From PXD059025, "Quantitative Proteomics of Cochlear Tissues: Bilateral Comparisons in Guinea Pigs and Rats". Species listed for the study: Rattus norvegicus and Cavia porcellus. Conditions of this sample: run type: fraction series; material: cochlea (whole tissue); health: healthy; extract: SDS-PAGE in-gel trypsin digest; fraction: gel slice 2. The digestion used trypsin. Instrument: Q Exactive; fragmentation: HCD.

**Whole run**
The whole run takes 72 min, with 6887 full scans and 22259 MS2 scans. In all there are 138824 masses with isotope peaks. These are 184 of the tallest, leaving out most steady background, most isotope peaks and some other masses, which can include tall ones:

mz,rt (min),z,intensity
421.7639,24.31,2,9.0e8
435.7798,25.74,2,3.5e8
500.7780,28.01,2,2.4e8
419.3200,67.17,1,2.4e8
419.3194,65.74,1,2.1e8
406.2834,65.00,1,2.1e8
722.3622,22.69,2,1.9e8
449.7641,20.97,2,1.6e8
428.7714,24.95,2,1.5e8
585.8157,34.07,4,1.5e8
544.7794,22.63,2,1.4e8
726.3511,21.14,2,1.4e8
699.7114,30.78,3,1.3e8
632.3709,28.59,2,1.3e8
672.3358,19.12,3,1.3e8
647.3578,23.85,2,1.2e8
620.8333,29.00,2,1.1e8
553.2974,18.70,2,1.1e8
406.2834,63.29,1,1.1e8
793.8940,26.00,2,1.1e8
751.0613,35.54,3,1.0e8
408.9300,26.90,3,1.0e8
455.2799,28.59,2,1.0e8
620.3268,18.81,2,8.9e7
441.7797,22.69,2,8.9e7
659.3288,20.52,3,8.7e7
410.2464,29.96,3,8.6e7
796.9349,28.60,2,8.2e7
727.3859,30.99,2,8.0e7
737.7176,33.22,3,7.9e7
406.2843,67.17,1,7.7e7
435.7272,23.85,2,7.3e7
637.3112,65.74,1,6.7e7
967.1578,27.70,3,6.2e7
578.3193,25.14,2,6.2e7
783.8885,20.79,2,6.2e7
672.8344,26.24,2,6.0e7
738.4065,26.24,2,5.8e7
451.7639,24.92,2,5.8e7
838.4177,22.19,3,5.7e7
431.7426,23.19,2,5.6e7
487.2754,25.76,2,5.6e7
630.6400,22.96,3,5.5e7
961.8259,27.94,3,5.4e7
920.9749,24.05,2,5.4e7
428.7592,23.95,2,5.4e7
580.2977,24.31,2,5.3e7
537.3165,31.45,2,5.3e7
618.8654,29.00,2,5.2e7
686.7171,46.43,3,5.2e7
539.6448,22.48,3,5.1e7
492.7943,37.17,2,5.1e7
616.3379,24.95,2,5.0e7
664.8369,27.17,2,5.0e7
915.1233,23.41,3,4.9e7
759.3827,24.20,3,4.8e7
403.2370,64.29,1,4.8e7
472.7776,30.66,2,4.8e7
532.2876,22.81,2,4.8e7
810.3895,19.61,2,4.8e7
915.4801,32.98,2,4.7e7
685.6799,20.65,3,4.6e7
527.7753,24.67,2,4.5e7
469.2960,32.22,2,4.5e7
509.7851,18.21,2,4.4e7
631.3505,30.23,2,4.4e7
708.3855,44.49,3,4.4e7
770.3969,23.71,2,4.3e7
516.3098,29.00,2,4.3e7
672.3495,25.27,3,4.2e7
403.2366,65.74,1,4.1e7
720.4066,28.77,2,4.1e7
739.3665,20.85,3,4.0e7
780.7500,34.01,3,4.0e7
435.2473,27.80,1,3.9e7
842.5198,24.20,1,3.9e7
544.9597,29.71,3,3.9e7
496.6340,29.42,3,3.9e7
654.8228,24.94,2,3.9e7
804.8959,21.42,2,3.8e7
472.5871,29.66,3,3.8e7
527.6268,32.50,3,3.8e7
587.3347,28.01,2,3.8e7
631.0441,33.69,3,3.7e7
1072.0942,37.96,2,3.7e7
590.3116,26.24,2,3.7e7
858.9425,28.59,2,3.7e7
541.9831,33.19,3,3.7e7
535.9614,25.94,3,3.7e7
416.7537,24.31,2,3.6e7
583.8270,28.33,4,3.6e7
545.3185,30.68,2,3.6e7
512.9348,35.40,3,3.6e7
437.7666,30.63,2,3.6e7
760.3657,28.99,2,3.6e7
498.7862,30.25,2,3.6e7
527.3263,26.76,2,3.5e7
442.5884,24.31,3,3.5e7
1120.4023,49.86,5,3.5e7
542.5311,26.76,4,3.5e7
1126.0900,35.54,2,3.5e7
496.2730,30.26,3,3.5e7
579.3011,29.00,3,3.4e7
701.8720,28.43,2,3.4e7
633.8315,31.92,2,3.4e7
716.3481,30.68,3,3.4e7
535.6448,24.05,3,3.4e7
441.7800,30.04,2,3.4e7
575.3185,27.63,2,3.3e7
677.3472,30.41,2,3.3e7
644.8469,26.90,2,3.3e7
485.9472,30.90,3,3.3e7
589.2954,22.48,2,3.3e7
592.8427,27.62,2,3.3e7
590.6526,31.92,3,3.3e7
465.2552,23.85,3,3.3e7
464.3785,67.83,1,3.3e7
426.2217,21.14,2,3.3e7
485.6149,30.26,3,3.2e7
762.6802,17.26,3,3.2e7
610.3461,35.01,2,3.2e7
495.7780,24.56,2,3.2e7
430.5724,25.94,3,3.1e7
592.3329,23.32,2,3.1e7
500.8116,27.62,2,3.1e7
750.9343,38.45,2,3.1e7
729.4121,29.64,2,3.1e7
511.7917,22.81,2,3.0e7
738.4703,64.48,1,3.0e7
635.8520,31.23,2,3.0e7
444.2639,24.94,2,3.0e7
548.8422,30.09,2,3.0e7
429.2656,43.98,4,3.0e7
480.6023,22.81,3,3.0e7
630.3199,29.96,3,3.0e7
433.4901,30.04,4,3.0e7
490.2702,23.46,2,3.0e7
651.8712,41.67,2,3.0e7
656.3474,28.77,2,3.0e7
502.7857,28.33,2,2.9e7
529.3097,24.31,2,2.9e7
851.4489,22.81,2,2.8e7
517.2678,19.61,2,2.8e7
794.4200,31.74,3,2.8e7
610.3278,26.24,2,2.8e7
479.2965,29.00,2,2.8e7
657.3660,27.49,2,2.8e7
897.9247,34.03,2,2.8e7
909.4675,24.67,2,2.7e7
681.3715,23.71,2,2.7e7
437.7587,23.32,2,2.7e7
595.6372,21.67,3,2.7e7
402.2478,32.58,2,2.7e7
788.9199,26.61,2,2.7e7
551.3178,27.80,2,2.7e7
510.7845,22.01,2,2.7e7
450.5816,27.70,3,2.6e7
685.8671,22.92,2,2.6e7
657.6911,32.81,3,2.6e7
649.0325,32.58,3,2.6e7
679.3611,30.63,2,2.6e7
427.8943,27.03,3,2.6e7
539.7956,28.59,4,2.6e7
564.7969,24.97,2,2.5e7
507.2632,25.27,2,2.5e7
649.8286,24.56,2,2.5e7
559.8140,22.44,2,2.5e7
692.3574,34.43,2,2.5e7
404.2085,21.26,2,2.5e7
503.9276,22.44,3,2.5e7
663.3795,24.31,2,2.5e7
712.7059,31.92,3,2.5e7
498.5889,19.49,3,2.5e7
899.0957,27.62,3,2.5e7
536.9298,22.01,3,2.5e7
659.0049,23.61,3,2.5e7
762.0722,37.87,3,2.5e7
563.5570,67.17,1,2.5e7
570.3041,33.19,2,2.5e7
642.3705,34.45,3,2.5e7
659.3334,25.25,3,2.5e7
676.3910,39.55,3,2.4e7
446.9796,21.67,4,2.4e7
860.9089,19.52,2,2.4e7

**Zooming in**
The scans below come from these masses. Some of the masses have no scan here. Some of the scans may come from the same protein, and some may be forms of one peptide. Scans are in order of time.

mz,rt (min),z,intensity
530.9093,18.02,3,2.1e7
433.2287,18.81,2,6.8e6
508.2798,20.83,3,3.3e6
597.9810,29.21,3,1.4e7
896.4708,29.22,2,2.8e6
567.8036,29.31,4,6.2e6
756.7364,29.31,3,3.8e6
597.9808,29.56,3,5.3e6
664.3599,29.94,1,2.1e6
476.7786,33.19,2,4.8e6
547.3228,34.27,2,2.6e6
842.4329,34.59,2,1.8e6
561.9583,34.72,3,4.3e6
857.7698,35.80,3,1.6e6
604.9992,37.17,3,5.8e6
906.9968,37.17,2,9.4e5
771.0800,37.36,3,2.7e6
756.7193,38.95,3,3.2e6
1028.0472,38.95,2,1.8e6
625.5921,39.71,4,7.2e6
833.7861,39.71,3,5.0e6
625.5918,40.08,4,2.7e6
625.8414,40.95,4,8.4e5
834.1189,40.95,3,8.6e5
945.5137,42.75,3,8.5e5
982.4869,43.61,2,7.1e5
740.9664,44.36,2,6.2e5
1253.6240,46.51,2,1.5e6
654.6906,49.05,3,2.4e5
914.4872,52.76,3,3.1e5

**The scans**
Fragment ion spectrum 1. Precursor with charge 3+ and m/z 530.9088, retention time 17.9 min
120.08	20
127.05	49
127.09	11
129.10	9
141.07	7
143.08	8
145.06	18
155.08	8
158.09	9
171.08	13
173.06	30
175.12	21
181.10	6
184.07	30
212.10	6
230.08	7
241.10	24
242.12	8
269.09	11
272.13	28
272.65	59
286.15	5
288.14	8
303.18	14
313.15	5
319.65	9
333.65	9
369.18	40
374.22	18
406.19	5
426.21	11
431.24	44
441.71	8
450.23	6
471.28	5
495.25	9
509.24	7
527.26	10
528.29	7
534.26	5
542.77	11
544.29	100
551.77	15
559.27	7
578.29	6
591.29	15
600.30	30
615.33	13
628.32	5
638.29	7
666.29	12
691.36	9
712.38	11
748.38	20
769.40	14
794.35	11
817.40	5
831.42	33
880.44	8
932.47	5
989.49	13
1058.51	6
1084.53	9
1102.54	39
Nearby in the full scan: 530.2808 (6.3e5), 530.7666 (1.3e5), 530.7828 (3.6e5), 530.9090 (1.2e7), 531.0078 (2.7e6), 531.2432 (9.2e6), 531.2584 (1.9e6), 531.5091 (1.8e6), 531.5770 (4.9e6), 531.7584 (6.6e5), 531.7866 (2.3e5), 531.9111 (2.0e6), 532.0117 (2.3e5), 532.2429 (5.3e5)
Peptide call: no confident match

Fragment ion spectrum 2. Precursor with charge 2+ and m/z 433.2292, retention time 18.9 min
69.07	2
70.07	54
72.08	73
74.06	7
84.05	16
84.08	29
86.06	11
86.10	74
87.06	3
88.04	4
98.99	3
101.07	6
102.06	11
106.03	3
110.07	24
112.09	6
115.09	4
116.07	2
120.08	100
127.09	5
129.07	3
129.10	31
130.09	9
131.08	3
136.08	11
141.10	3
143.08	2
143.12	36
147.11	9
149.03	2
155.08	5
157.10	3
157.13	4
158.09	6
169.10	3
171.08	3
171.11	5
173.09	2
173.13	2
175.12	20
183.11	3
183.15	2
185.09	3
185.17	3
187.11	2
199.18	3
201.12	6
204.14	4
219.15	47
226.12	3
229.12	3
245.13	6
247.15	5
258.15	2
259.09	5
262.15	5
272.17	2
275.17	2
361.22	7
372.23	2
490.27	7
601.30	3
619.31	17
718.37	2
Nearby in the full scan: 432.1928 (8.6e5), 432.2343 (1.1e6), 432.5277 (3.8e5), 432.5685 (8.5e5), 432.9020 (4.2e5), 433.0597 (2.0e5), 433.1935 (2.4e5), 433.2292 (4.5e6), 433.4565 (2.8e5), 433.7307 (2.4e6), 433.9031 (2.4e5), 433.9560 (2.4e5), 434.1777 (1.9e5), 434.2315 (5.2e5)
Peptide call: FVEEVSR - high
Source protein: Collagen alpha-2(VI) chain (Col6a2, A6JKC0)
Fragment matches: {"72.08": "imm(V)", "84.05": "imm(E-H2O)", "102.06": "imm(E)", "112.09": "imm(R-NH3)", "120.08": "imm(F)", "158.09": "y1-NH3", "175.12": "y1", "219.15": "a2", "245.13": "y2-NH3", "247.15": "b2", "262.15": "y2", "361.22": "y3", "490.27": "y4", "601.30": "y5-H2O", "619.31": "y5", "718.37": "y6"}

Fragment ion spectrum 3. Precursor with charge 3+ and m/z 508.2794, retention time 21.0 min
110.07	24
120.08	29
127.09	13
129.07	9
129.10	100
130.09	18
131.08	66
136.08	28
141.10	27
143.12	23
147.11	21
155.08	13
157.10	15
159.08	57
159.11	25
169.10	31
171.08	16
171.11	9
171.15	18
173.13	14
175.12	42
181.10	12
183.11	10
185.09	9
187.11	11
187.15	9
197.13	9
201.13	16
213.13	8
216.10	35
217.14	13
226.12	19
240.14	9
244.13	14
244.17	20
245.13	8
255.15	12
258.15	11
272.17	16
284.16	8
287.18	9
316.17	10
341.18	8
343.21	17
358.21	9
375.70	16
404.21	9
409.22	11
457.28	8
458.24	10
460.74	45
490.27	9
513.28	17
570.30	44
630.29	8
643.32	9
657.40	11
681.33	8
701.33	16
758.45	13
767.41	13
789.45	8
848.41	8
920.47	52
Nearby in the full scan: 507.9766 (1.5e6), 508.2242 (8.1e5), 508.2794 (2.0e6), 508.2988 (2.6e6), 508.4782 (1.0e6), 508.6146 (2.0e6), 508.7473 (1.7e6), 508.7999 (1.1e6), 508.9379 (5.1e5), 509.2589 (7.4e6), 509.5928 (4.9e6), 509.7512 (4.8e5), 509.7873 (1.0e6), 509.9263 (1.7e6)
Peptide call: QQEIMAFILQSSK - low
Source protein: RCG37109 (rCG_37109, A6HUL4), if the peptide is right
Fragment matches: {"120.08": "imm(F)", "129.10": "y1-H2O", "130.09": "y1-NH3", "147.11": "y1", "630.29": "b5", "657.40": "y6-H2O", "701.33": "b6", "848.41": "b7"}

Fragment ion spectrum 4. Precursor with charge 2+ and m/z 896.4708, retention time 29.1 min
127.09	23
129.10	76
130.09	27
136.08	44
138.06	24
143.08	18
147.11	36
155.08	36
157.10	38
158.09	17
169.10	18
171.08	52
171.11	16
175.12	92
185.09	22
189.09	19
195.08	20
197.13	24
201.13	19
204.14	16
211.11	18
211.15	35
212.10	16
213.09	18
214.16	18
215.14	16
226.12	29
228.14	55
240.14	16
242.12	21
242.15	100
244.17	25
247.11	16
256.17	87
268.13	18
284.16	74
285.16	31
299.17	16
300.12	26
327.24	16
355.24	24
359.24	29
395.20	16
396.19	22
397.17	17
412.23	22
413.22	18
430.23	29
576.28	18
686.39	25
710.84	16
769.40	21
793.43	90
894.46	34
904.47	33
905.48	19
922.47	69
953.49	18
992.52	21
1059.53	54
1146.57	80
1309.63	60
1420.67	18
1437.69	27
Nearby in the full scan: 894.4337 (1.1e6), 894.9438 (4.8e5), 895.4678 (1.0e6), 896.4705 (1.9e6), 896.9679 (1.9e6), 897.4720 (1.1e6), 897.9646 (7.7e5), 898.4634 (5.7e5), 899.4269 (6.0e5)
Peptide call: VGVVQYSHEGTFEAIR - high
Source protein: Collagen alpha-2(VI) chain (Col6a2, A6JKC0)
Fragment matches: {"129.10": "a2", "136.08": "imm(Y)", "157.10": "b2", "158.09": "y1-NH3", "175.12": "y1", "228.14": "int(VQ)", "256.17": "b3", "327.24": "a4", "355.24": "b4", "359.24": "y3", "710.84": "y12-NH3^2+", "793.43": "y7", "904.47": "y8-H2O", "922.47": "y8", "1059.53": "y9", "1146.57": "y10", "1309.63": "y11", "1420.67": "y12-NH3", "1437.69": "y12"}

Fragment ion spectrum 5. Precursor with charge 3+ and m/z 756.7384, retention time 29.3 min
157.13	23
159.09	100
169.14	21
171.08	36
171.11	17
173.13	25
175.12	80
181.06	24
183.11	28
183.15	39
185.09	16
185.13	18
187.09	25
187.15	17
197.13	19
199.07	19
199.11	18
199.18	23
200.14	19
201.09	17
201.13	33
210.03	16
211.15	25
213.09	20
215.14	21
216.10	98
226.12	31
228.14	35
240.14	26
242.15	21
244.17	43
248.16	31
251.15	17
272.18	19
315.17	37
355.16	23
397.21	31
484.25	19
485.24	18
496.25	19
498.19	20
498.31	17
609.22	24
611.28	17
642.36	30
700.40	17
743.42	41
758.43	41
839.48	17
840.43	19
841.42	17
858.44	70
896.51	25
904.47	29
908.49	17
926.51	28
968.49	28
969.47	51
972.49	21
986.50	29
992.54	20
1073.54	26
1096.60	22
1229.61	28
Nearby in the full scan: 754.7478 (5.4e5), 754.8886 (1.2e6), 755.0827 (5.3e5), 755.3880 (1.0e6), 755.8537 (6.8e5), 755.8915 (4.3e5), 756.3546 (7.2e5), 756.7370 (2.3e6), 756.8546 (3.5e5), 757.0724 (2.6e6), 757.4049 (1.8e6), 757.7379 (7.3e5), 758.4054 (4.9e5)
Peptide call: SQVKPIADSLGWQDTGSHITK - high
Source protein: Glutamyl aminopeptidase (Enpep, P50123)
Fragment matches: {"159.09": "imm(W)", "199.07": "b2-NH3", "216.10": "b2", "248.16": "y2", "315.17": "b3", "397.21": "int(PIAD)", "484.25": "int(PIADS)", "485.24": "y9-NH3^2+", "498.31": "y4", "642.36": "y6", "743.42": "y7", "839.48": "b8", "840.43": "y8-H2O", "841.42": "y8-NH3", "858.44": "y8", "904.47": "y17-H2O^2+", "908.49": "b9-H2O", "926.51": "b9", "968.49": "y9-H2O", "969.47": "y9-NH3", "986.50": "y9", "1096.60": "b11", "1229.61": "y11"}

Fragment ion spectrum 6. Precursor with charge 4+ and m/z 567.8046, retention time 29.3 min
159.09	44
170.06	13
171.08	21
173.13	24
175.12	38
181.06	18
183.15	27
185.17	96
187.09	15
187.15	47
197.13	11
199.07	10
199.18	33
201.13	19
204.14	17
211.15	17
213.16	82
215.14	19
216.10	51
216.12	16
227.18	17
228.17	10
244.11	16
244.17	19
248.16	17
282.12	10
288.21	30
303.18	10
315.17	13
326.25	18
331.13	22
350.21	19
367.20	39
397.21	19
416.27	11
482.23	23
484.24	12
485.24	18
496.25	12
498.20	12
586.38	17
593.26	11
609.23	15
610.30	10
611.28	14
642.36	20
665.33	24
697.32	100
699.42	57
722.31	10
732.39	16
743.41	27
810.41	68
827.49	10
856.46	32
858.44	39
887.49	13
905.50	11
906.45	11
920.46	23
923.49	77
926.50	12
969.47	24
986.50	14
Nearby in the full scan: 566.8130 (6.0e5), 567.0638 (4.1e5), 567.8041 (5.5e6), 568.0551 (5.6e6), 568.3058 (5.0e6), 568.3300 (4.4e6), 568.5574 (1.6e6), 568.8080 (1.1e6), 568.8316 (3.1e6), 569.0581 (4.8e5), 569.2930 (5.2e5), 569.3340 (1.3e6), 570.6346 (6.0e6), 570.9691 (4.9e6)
Same neutral mass as scan 5, at another charge and at about the same time. Shared peaks include that scan's b2, b3, b9, y2, y6, y7, y8 and y9.
Peptide call: SQVKPIADSLGWQDTGSHITK - fairly high
Source protein: Glutamyl aminopeptidase (Enpep, P50123)
Fragment matches: {"159.09": "imm(W)", "199.07": "b2-NH3", "216.10": "b2", "248.16": "y2", "315.17": "b3", "485.24": "y9-NH3^2+", "642.36": "y6", "743.41": "y7", "858.44": "y8", "926.50": "b9", "969.47": "y9-NH3", "986.50": "y9"}
Probable co-eluting peptide: VLLLSQDYGK (2+, m/z 568.33): y2 204.14, b2 213.16, b3 326.25, y3 367.20, y4 482.23, y6 697.32, y7 810.41, y8 923.49

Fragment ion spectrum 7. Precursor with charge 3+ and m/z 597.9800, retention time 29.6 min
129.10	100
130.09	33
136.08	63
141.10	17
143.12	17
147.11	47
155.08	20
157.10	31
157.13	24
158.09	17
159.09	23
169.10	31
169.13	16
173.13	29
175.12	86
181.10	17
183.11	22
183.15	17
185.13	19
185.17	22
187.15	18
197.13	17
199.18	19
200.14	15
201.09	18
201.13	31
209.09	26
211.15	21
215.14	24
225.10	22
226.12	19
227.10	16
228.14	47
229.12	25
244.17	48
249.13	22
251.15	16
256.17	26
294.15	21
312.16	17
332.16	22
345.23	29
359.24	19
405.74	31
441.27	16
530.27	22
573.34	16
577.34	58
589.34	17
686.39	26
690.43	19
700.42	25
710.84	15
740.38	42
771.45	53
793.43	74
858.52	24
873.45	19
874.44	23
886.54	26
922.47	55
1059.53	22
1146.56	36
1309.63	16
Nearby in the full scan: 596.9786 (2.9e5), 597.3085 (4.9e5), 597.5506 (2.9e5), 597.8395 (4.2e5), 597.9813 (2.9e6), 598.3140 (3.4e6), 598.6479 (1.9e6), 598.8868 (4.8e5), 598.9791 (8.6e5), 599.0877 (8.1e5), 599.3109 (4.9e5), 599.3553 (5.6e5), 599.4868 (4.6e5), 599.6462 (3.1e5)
The same neutral mass as scan 4, at another charge. The peaks in common include scan 4's b3, y1, y3, y7, y8, y9, y10 and y11.
Peptide call: VGVVQYSHEGTFEAIR - high
Source protein: Collagen alpha-2(VI) chain (Col6a2, A6JKC0)
Fragment matches: {"129.10": "a2", "136.08": "imm(Y)", "157.10": "b2", "158.09": "y1-NH3", "175.12": "y1", "256.17": "b3", "359.24": "y3", "530.27": "y9^2+", "710.84": "y12-NH3^2+", "793.43": "y7", "922.47": "y8", "1059.53": "y9", "1146.56": "y10", "1309.63": "y11"}

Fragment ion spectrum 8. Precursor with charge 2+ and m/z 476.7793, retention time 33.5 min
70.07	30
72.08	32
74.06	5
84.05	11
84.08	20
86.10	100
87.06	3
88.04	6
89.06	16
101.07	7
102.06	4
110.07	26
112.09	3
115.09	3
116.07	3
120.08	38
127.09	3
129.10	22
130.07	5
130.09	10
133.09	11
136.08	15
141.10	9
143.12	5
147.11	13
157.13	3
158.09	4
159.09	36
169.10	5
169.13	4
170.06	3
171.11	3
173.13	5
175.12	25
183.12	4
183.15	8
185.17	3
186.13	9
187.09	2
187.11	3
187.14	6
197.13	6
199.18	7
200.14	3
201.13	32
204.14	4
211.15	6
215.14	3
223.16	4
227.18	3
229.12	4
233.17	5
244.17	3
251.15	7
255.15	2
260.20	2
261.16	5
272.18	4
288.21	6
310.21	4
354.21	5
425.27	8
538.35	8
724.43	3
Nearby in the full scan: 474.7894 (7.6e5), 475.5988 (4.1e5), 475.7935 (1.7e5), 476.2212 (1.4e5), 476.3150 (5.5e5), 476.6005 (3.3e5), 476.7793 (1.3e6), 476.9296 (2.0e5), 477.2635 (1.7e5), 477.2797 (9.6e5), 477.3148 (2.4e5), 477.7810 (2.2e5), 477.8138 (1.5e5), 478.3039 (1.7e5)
Peptide call: DLWLHIR - medium
Source protein: Glutamyl aminopeptidase (Enpep, P50123), if the peptide is right
Fragment matches: {"86.10": "imm(L/I)", "88.04": "a1", "110.07": "imm(H)", "112.09": "imm(R-NH3)", "158.09": "y1-NH3", "159.09": "imm(W)", "175.12": "y1", "201.13": "a2", "223.16": "int(LH-CO)", "229.12": "b2", "251.15": "int(LH)", "288.21": "y2", "354.21": "y5-NH3^2+", "425.27": "y3", "538.35": "y4", "724.43": "y5"}

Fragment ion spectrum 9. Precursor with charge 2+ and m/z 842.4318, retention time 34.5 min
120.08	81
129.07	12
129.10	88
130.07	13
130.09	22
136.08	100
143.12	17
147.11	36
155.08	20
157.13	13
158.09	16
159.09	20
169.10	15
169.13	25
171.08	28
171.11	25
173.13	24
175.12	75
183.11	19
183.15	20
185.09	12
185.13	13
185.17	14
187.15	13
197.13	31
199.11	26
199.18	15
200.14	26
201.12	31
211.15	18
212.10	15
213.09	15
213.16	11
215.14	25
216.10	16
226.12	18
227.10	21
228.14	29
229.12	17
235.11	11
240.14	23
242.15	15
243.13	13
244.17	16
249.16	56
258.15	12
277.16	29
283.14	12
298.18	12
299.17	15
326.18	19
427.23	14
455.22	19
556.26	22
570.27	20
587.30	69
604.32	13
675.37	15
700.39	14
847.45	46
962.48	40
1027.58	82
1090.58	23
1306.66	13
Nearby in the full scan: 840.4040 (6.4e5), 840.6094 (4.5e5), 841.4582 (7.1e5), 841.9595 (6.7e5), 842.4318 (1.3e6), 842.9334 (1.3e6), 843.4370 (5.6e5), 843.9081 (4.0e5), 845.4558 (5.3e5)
Peptide call: YLTSEKDFLPWER - high
Source protein: Glutamyl aminopeptidase (Enpep, P50123)
Fragment matches: {"120.08": "imm(F)", "136.08": "imm(Y)", "158.09": "y1-NH3", "159.09": "imm(W)", "175.12": "y1", "249.16": "a2", "277.16": "b2", "570.27": "y4-NH3", "587.30": "y4", "700.39": "y5", "847.45": "y6", "962.48": "y7", "1090.58": "y8", "1306.66": "y10"}

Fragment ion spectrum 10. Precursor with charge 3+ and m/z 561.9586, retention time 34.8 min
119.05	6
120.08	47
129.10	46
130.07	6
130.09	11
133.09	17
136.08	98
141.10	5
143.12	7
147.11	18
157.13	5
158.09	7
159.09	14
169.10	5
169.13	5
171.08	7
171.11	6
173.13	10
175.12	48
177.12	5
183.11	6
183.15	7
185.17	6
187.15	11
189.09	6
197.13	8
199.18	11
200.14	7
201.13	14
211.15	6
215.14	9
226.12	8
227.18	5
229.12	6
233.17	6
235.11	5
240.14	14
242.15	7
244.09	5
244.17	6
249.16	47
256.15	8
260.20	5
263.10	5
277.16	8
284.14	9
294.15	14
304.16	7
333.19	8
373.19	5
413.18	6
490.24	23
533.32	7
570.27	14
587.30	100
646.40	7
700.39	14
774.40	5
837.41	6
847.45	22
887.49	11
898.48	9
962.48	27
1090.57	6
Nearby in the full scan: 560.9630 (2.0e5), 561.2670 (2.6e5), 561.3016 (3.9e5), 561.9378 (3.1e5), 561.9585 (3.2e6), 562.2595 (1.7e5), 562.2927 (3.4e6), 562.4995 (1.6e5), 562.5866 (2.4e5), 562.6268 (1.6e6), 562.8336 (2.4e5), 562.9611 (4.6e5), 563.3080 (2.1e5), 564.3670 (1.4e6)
Same neutral mass as scan 9, in a different charge state and at about the same time. Shared peaks include that scan's b2, y1, y4, y5, y6, y7 and y8.
Peptide call: YLTSEKDFLPWER - high
Source protein: Glutamyl aminopeptidase (Enpep, P50123)
Fragment matches: {"120.08": "imm(F)", "136.08": "imm(Y)", "158.09": "y1-NH3", "159.09": "imm(W)", "171.08": "int(TS-H2O)", "175.12": "y1", "183.15": "int(LP-CO)", "187.15": "int(LT-CO)", "189.09": "int(TS)", "197.13": "int(LT-H2O)", "211.15": "int(LP)", "215.14": "int(LT)", "249.16": "a2", "256.15": "int(PW-CO)", "263.10": "int(DF)", "277.16": "b2", "284.14": "int(PW)", "294.15": "y4^2+", "304.16": "y2", "413.18": "int(PWE)", "490.24": "y3", "570.27": "y4-NH3", "587.30": "y4", "700.39": "y5", "837.41": "b7", "847.45": "y6", "962.48": "y7", "1090.57": "y8"}

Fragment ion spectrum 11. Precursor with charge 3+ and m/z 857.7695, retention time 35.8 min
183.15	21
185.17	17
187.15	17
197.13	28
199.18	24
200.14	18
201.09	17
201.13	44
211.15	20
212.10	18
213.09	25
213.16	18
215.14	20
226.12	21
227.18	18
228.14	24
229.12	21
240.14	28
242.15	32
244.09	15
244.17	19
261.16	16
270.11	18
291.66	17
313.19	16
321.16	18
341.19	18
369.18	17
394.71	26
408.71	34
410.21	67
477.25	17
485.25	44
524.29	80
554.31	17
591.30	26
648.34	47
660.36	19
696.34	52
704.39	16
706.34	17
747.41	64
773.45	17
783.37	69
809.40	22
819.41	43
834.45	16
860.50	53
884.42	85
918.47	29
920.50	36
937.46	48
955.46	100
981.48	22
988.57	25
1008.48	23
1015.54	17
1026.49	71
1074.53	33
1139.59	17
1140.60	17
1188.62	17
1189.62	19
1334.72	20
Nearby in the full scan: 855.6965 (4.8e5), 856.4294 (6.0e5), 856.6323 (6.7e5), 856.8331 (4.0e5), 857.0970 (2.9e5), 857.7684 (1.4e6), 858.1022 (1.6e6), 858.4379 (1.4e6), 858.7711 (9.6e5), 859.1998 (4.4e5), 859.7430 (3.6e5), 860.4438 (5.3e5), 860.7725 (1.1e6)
Peptide call: KQEYVVIQAEEDLAATSGDSVYR - high
Source protein: Glutamyl aminopeptidase (Enpep, P50123)
Fragment matches: {"240.14": "b2-NH3", "313.19": "int(IQA)", "321.16": "y2-NH3", "369.18": "b3-NH3", "524.29": "y4", "648.34": "b5", "696.34": "y6", "747.41": "b6", "783.37": "y7", "860.50": "b7", "884.42": "y8", "955.46": "y9", "1008.48": "y10-H2O", "1026.49": "y10", "1139.59": "y11", "1140.60": "y11 isotope"}

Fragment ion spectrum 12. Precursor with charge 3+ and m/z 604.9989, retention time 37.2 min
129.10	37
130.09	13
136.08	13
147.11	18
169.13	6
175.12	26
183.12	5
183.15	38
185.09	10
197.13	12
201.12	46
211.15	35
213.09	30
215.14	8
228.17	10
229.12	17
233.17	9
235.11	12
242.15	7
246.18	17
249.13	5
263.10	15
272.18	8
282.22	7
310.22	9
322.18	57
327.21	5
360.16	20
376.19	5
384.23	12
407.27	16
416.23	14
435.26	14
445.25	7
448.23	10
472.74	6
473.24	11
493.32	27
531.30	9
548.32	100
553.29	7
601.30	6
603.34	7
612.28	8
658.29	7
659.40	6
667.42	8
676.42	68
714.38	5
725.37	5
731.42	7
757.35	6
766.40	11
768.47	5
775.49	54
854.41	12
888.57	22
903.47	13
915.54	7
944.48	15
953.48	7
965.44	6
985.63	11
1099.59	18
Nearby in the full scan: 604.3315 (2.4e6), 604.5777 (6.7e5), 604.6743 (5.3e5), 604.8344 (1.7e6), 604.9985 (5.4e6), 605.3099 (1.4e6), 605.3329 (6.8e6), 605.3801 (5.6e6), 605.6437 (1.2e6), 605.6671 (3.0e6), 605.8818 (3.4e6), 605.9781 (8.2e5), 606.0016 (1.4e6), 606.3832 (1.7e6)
Peptide call: LPDFIQPVHYDLEVK - high
Source protein: Glutamyl aminopeptidase (Enpep, P50123)
Fragment matches: {"129.10": "y1-H2O", "130.09": "y1-NH3", "136.08": "imm(Y)", "147.11": "y1", "183.15": "a2", "211.15": "b2", "228.17": "y2-H2O", "246.18": "y2", "445.25": "a4", "473.24": "b4", "603.34": "y5", "714.38": "b6", "766.40": "y6", "903.47": "y7", "1099.59": "y9"}

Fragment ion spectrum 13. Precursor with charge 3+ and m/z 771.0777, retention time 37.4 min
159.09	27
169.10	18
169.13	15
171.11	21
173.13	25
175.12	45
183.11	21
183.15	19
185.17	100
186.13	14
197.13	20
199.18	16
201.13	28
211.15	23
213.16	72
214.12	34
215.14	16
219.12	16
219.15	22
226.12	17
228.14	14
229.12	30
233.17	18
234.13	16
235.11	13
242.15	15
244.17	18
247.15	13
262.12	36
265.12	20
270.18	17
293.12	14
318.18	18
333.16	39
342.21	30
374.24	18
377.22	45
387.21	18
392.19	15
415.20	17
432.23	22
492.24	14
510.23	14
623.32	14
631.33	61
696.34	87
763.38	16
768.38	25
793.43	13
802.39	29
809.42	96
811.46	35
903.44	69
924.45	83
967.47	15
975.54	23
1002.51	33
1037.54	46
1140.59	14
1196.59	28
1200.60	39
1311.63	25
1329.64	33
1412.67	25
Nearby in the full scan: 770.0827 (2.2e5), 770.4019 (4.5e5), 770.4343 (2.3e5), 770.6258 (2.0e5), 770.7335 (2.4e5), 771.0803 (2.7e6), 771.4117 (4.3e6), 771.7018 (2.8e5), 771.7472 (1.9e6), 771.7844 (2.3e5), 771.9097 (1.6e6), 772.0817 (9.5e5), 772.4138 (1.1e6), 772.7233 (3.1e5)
Peptide call: GVVNFAVVITDGHVTGNPC[+57.0215]GGIK - fairly high
Source protein: Collagen alpha-2(VI) chain (Col6a2, A6JKC0)
Fragment matches: {"374.24": "y4", "631.33": "y6", "763.38": "y15^2+", "802.39": "y8", "903.44": "y9", "1002.51": "y10", "1196.59": "y12", "1311.63": "y13", "1412.67": "y14"}

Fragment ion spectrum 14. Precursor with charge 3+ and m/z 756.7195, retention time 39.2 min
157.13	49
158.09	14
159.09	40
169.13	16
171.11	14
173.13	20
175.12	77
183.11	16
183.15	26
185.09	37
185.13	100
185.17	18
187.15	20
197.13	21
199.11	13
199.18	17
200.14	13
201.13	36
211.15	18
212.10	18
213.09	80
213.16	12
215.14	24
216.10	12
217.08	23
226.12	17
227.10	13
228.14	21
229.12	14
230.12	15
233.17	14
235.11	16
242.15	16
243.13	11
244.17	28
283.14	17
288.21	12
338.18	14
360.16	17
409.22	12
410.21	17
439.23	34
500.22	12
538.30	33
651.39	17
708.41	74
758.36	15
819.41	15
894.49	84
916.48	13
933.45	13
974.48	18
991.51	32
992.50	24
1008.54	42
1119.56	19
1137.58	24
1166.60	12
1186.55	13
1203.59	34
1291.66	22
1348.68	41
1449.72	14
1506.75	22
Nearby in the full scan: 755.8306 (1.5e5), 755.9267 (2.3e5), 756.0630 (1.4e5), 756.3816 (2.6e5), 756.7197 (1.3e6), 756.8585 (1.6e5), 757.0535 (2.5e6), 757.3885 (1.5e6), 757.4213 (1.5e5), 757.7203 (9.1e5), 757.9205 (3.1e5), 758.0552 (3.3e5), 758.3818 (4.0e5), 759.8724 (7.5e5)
Peptide call: [+57.0215]-IAIPDFGTGAMENWGLVTYR - medium; or IAIPDFGTGAM[+57.0215]ENWGLVTYR - very low; or IAIPD[+57.0215]FGTGAMENWGLVTYR - very low
Source protein: Glutamyl aminopeptidase (Enpep, P50123)
Fragment matches for the first candidate: {"158.09": "y1-NH3", "159.09": "imm(W)", "171.11": "b1", "175.12": "y1", "212.10": "int(TGA-H2O)", "216.10": "int(GTG)", "230.12": "int(TGA)", "242.15": "b2", "338.18": "y2", "360.16": "int(PDF)", "439.23": "y3", "538.30": "y4", "651.39": "y5", "708.41": "y6", "894.49": "y7", "991.51": "y8-NH3", "1008.54": "y8", "1119.56": "y9-H2O", "1137.58": "y9"}

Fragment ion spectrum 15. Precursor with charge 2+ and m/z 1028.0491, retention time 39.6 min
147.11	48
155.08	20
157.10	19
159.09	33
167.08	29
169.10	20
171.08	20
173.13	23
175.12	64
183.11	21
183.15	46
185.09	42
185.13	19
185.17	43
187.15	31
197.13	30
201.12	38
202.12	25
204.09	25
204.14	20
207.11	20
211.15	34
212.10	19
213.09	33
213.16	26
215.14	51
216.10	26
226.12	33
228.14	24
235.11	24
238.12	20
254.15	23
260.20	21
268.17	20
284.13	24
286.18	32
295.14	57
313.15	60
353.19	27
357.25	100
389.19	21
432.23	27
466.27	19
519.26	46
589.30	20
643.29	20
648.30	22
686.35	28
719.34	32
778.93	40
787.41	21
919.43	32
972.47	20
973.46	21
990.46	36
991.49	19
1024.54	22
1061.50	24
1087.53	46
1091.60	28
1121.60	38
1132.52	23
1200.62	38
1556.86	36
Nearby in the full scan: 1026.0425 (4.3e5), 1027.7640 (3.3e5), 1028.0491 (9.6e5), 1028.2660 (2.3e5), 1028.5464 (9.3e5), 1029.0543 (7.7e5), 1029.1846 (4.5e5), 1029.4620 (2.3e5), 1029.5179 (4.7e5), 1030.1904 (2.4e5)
Peptide call: ADPSQPPSALGYTWNIPIK - fairly high
Source protein: Glutamyl aminopeptidase (Enpep, P50123)
Fragment matches: {"147.11": "y1", "159.09": "imm(W)", "260.20": "y2", "284.13": "b3", "357.25": "y3", "778.93": "y14^2+", "1091.60": "y9", "1556.86": "y14"}

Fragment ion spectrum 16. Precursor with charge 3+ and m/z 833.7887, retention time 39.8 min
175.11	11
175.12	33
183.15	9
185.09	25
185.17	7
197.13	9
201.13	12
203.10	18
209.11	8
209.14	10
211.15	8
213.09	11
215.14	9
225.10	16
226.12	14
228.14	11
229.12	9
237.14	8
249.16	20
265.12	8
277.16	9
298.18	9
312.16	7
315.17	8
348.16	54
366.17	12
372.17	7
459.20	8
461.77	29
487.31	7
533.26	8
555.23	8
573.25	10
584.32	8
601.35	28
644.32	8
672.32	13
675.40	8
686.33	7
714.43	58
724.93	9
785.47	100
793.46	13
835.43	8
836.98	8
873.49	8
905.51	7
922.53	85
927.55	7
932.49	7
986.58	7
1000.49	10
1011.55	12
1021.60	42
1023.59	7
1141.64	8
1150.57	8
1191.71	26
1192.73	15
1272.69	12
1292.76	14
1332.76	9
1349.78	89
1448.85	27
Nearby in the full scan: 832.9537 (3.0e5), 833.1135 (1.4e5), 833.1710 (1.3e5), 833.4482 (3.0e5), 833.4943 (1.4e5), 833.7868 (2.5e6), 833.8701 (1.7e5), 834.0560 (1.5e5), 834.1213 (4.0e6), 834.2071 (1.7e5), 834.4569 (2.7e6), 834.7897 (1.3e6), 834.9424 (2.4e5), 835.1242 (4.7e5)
Peptide call: TTYLNSFSHVGTGIVHAINNVVR - high
Source protein: Collagen alpha-2(VI) chain (Col6a2, A6JKC0)
Fragment matches: {"175.11": "a2", "175.12": "y1", "185.09": "b2-H2O", "203.10": "b2", "209.11": "int(HA)", "209.14": "int(HV-CO)", "225.10": "int(SH)", "228.14": "int(LN)", "237.14": "int(HV)", "249.16": "int(YL-CO)", "265.12": "int(TY)", "277.16": "int(YL)", "315.17": "int(LNS)", "348.16": "b3-H2O", "366.17": "b3", "459.20": "int(SFSH)", "461.77": "y8^2+", "487.31": "y4", "584.32": "y5-NH3", "601.35": "y5", "675.40": "y13^2+", "714.43": "y6", "724.93": "y14^2+", "785.47": "y7", "793.46": "y15^2+", "836.98": "y16^2+", "905.51": "y8-NH3", "922.53": "y8", "1021.60": "y9", "1150.57": "b10", "1191.71": "y11", "1292.76": "y12", "1332.76": "y13-NH3", "1349.78": "y13", "1448.85": "y14"}

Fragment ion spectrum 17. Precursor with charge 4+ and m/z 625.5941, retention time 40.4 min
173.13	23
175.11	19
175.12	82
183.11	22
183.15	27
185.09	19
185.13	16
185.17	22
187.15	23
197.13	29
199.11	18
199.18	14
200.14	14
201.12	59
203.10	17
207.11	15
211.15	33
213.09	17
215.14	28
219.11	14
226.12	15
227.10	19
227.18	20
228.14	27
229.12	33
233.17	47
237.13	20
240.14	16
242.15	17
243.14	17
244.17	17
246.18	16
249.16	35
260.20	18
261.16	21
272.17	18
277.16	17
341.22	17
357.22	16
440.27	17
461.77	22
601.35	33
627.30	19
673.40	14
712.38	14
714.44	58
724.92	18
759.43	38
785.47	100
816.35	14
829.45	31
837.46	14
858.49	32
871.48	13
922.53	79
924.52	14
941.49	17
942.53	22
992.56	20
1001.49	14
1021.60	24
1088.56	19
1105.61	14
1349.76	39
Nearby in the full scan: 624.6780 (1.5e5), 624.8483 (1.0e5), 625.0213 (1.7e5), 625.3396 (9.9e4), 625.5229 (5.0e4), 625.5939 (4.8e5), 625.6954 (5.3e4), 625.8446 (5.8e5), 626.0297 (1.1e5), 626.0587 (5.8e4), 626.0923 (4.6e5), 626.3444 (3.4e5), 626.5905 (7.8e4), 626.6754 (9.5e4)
The same neutral mass as scan 16, in a different charge state. Recurring here: scan 16's y5, y6, y7, y8, y8^2+, y9, y13 and y14^2+.
Peptide call: TTYLNSFSHVGTGIVHAINNVVR - fairly high
Source protein: Collagen alpha-2(VI) chain (Col6a2, A6JKC0)
Fragment matches: {"175.11": "a2", "175.12": "y1", "185.09": "b2-H2O", "203.10": "b2", "461.77": "y8^2+", "601.35": "y5", "714.44": "y6", "724.92": "y14^2+", "785.47": "y7", "922.53": "y8", "941.49": "b18-NH3^2+", "1021.60": "y9", "1349.76": "y13"}

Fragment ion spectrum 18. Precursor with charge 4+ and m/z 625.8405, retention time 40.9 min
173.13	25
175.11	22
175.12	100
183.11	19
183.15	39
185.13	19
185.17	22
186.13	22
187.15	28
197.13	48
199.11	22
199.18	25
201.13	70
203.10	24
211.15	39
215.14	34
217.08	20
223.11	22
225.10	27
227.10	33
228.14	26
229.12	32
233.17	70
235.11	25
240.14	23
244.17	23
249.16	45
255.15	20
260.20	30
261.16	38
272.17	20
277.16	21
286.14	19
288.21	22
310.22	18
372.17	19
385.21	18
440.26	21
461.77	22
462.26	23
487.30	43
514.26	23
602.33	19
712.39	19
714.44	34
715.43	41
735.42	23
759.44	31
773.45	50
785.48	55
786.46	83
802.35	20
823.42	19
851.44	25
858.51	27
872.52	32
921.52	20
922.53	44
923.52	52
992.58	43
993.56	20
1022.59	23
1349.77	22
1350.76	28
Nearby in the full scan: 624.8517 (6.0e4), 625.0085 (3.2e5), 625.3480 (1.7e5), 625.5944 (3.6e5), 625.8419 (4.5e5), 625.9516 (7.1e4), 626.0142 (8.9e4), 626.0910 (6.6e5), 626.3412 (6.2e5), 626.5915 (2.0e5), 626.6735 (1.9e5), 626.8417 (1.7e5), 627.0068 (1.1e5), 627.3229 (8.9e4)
Compared with scan 17, this peptide measures about 0.99 Da heavier. Recurring here: scan 17's b2 and y1. Shifted by that mass, divided by the ion's charge: that scan's y5 to 602.33, y6 to 715.43, y7 to 786.46, y8 to 923.52, y8^2+ to 462.26.
Peptide call: TTYLNSFSHVGTGIVHAIN[+0.9840]NVVR - fairly high
Source protein: Collagen alpha-2(VI) chain (Col6a2, A6JKC0)
Fragment matches: {"175.11": "a2", "175.12": "y1", "203.10": "b2", "372.17": "int(FSH)", "385.21": "y7-NH3^2+", "462.26": "y8^2+", "487.30": "y4", "602.33": "y5", "712.39": "y20^3+", "715.43": "y6", "786.46": "y7", "923.52": "y8", "1022.59": "y9", "1350.76": "y13"}

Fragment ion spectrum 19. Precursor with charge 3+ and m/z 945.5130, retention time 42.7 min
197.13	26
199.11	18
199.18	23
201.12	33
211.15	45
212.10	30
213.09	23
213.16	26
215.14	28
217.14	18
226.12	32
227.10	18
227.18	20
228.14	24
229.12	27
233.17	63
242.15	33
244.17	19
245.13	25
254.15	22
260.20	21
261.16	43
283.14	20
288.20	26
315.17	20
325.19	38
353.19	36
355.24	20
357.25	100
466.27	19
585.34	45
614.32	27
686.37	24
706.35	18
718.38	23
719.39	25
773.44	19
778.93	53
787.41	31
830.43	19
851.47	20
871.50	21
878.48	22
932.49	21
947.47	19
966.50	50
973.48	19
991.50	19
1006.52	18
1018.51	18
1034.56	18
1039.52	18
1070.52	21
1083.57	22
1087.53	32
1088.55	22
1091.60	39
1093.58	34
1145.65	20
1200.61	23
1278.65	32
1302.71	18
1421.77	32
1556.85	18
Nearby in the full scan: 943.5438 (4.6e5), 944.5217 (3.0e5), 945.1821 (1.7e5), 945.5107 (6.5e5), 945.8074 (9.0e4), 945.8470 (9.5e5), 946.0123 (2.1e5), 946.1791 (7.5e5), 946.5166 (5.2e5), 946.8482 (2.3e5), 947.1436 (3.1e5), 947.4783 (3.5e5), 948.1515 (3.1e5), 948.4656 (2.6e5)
Relative to scan 15, the neutral mass is about 779.43 Da heavier. The peaks in common include scan 15's y2, y3, y9, y14 and y14^2+.
Peptide call: FLLDYKADPSQPPSALGYTWNIPIK - fairly high
Source protein: Glutamyl aminopeptidase (Enpep, P50123)
Fragment matches: {"233.17": "a2", "242.15": "int(ALG)", "260.20": "y2", "261.16": "b2", "315.17": "int(KAD)", "325.19": "int(NIP)", "353.19": "int(PPSA)", "357.25": "y3", "466.27": "int(PPSAL)", "778.93": "y14^2+", "851.47": "b7", "871.50": "y7", "966.50": "b8", "973.48": "b18-H2O^2+", "1034.56": "y8", "1083.57": "y20-NH3^2+", "1091.60": "y9", "1278.65": "b11", "1556.85": "y14"}

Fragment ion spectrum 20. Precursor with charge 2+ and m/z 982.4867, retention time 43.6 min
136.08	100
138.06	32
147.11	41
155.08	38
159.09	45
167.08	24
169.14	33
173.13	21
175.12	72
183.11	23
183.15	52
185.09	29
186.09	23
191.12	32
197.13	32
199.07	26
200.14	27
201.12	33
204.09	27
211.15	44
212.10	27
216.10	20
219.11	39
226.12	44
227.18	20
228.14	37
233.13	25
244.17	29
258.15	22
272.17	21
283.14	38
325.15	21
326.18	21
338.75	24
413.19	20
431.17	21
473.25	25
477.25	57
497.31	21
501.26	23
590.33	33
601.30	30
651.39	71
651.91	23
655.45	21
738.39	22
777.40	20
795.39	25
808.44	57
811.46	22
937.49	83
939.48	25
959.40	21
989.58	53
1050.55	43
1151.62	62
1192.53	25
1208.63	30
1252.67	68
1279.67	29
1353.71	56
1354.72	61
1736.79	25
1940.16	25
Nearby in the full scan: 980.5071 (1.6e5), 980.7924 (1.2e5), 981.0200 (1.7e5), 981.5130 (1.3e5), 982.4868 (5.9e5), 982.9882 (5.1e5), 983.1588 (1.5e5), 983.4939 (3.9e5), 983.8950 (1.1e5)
Peptide call: FAGGDYTTTLEAFISASGR - high
Source protein: Bifunctional glutamate/proline--tRNA ligase (Eprs1, A0A8I6GJ92)
Fragment matches: {"136.08": "imm(Y)", "175.12": "y1", "186.09": "int(AGG)", "191.12": "a2", "216.10": "int(ASG)", "219.11": "b2", "477.25": "y5", "590.33": "y6", "808.44": "y8", "937.49": "y9", "1151.62": "y11", "1252.67": "y12", "1353.71": "y13", "1354.72": "y13 isotope"}

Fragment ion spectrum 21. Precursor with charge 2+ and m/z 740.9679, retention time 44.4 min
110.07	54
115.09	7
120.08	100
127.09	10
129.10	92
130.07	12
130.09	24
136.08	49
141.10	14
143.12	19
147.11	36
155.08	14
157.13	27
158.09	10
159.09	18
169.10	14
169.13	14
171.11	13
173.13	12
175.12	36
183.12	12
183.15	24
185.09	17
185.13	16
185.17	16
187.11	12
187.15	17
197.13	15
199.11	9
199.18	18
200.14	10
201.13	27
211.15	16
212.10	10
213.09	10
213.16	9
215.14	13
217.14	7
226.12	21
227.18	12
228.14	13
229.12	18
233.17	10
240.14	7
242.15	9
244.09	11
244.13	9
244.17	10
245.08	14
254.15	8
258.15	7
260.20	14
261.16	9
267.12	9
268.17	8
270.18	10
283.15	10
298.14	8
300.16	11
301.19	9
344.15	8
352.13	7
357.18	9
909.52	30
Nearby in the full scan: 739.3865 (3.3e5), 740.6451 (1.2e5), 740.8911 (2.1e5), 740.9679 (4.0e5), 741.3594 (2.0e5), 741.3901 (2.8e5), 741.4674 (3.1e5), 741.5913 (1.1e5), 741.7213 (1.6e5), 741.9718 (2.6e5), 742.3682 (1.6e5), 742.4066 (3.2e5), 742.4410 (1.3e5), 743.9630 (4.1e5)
Peptide call: [+42.0106]-AALKDQLIVNLLK - low
Source protein: L-lactate dehydrogenase A chain (Ldha, P04642), if the peptide is right
Fragment matches: {"129.10": "y1-H2O", "130.09": "y1-NH3", "147.11": "y1", "185.09": "b2", "260.20": "y2", "270.18": "a3"}

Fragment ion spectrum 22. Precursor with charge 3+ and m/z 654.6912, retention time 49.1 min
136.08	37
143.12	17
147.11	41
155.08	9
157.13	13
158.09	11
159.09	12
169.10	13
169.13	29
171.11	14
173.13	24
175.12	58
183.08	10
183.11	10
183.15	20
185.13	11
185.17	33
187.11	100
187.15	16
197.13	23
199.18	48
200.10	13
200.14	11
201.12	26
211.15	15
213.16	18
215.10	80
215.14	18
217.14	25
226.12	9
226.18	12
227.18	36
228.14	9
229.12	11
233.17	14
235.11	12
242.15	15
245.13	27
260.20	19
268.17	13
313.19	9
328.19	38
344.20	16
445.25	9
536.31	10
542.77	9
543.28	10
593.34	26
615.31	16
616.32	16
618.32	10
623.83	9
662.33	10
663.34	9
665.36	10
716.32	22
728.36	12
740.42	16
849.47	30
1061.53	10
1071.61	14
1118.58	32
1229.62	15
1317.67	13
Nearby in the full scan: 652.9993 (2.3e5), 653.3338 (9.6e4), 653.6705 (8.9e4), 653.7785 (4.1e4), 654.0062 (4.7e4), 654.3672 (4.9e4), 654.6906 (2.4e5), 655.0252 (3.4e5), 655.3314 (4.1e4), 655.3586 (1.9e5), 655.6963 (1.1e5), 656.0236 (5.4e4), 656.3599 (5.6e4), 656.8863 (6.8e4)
Peptide call: none found

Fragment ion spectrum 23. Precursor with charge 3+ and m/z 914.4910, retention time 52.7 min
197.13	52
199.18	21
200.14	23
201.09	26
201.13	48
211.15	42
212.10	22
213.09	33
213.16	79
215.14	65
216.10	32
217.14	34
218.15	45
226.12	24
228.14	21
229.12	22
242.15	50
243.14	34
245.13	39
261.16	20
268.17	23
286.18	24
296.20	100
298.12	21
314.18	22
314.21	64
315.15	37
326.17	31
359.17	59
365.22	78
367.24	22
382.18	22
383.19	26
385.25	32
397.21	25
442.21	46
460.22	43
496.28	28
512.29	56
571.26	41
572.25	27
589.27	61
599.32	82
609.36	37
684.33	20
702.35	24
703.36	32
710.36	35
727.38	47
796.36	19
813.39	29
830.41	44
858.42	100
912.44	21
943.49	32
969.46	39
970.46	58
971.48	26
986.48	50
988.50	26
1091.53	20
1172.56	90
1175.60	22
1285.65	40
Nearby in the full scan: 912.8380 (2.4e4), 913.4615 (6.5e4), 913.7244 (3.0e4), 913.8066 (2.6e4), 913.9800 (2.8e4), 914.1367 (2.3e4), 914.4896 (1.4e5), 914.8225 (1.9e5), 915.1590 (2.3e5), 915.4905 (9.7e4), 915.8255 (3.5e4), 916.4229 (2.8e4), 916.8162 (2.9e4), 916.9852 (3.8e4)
Peptide call: IVTIAEPFNTELQLWQMQSFFAK - high
Source protein: Glutamyl aminopeptidase (Enpep, P50123)
Fragment matches: {"200.14": "y2-H2O", "201.13": "y2-NH3", "213.16": "b2", "218.15": "y2", "268.17": "int(TIA-H2O)", "286.18": "int(TIA)", "296.20": "b3-H2O", "314.18": "int(IAE)", "314.21": "b3", "359.17": "int(PFN)", "365.22": "y3", "382.18": "int(SFF)", "385.25": "int(VTIA)", "460.22": "int(PFNT)", "512.29": "y4", "589.27": "int(PFNTE)", "599.32": "y5", "609.36": "b6-H2O", "702.35": "int(PFNTEL)", "710.36": "y6-NH3", "727.38": "y6", "858.42": "y7", "969.46": "y8-NH3", "986.48": "y8", "1172.56": "y9", "1285.65": "y10"}

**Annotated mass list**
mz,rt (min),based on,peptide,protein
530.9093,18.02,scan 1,unassigned,-
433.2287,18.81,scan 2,FVEEVSR,Col6a2
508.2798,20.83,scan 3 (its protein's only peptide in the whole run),QQEIMAFILQSSK (uncertain),"RCG37109 (A6HUL4), if the peptide is right (rests on one peptide)"
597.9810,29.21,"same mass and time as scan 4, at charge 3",VGVVQYSHEGTFEAIR,Col6a2
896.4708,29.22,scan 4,VGVVQYSHEGTFEAIR,Col6a2
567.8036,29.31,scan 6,SQVKPIADSLGWQDTGSHITK,Enpep
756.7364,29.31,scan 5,SQVKPIADSLGWQDTGSHITK,Enpep
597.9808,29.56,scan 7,VGVVQYSHEGTFEAIR,Col6a2
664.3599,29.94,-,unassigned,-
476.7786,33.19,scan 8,DLWLHIR (uncertain),"Enpep, if the peptide is right"
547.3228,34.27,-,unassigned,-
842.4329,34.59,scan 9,YLTSEKDFLPWER,Enpep
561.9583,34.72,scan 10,YLTSEKDFLPWER,Enpep
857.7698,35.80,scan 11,KQEYVVIQAEEDLAATSGDSVYR,Enpep
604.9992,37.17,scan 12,LPDFIQPVHYDLEVK,Enpep
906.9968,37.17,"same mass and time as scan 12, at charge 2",LPDFIQPVHYDLEVK,Enpep
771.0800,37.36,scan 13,GVVNFAVVITDGHVTGNPC[+57.0215]GGIK,Col6a2
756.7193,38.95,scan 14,[+57.0215]-IAIPDFGTGAMENWGLVTYR (site uncertain),Enpep
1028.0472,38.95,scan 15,ADPSQPPSALGYTWNIPIK,Enpep
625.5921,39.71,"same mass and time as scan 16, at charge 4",TTYLNSFSHVGTGIVHAINNVVR,Col6a2
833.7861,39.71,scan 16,TTYLNSFSHVGTGIVHAINNVVR,Col6a2
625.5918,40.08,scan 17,TTYLNSFSHVGTGIVHAINNVVR,Col6a2
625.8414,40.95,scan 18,TTYLNSFSHVGTGIVHAIN[+0.9840]NVVR,Col6a2
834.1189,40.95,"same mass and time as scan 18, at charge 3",TTYLNSFSHVGTGIVHAIN[+0.9840]NVVR,Col6a2
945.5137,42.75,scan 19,FLLDYKADPSQPPSALGYTWNIPIK,Enpep
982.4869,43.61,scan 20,FAGGDYTTTLEAFISASGR,Eprs1
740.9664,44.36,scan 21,[+42.0106]-AALKDQLIVNLLK (uncertain),"Ldha, if the peptide is right"
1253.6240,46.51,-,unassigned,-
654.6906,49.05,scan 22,unassigned,-
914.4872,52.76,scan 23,IVTIAEPFNTELQLWQMQSFFAK,Enpep

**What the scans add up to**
- Scans 2, 4, 7, 13, 16, 17 and 18: 4 peptides of Collagen alpha-2(VI) chain (Col6a2, A6JKC0). These scans cover residues 160-182, 668-683, 863-869 and 916-938 of its 1027 residues.
- Scans 5, 6, 9, 10, 11, 12, 14, 15, 19 and 23: 8 peptides of Glutamyl aminopeptidase (Enpep, P50123). These scans cover residues 85-99, 157-179, 341-360, 552-576, 673-685, 713-733 and 883-905 of its 945 residues. Scan 8 may belong here too.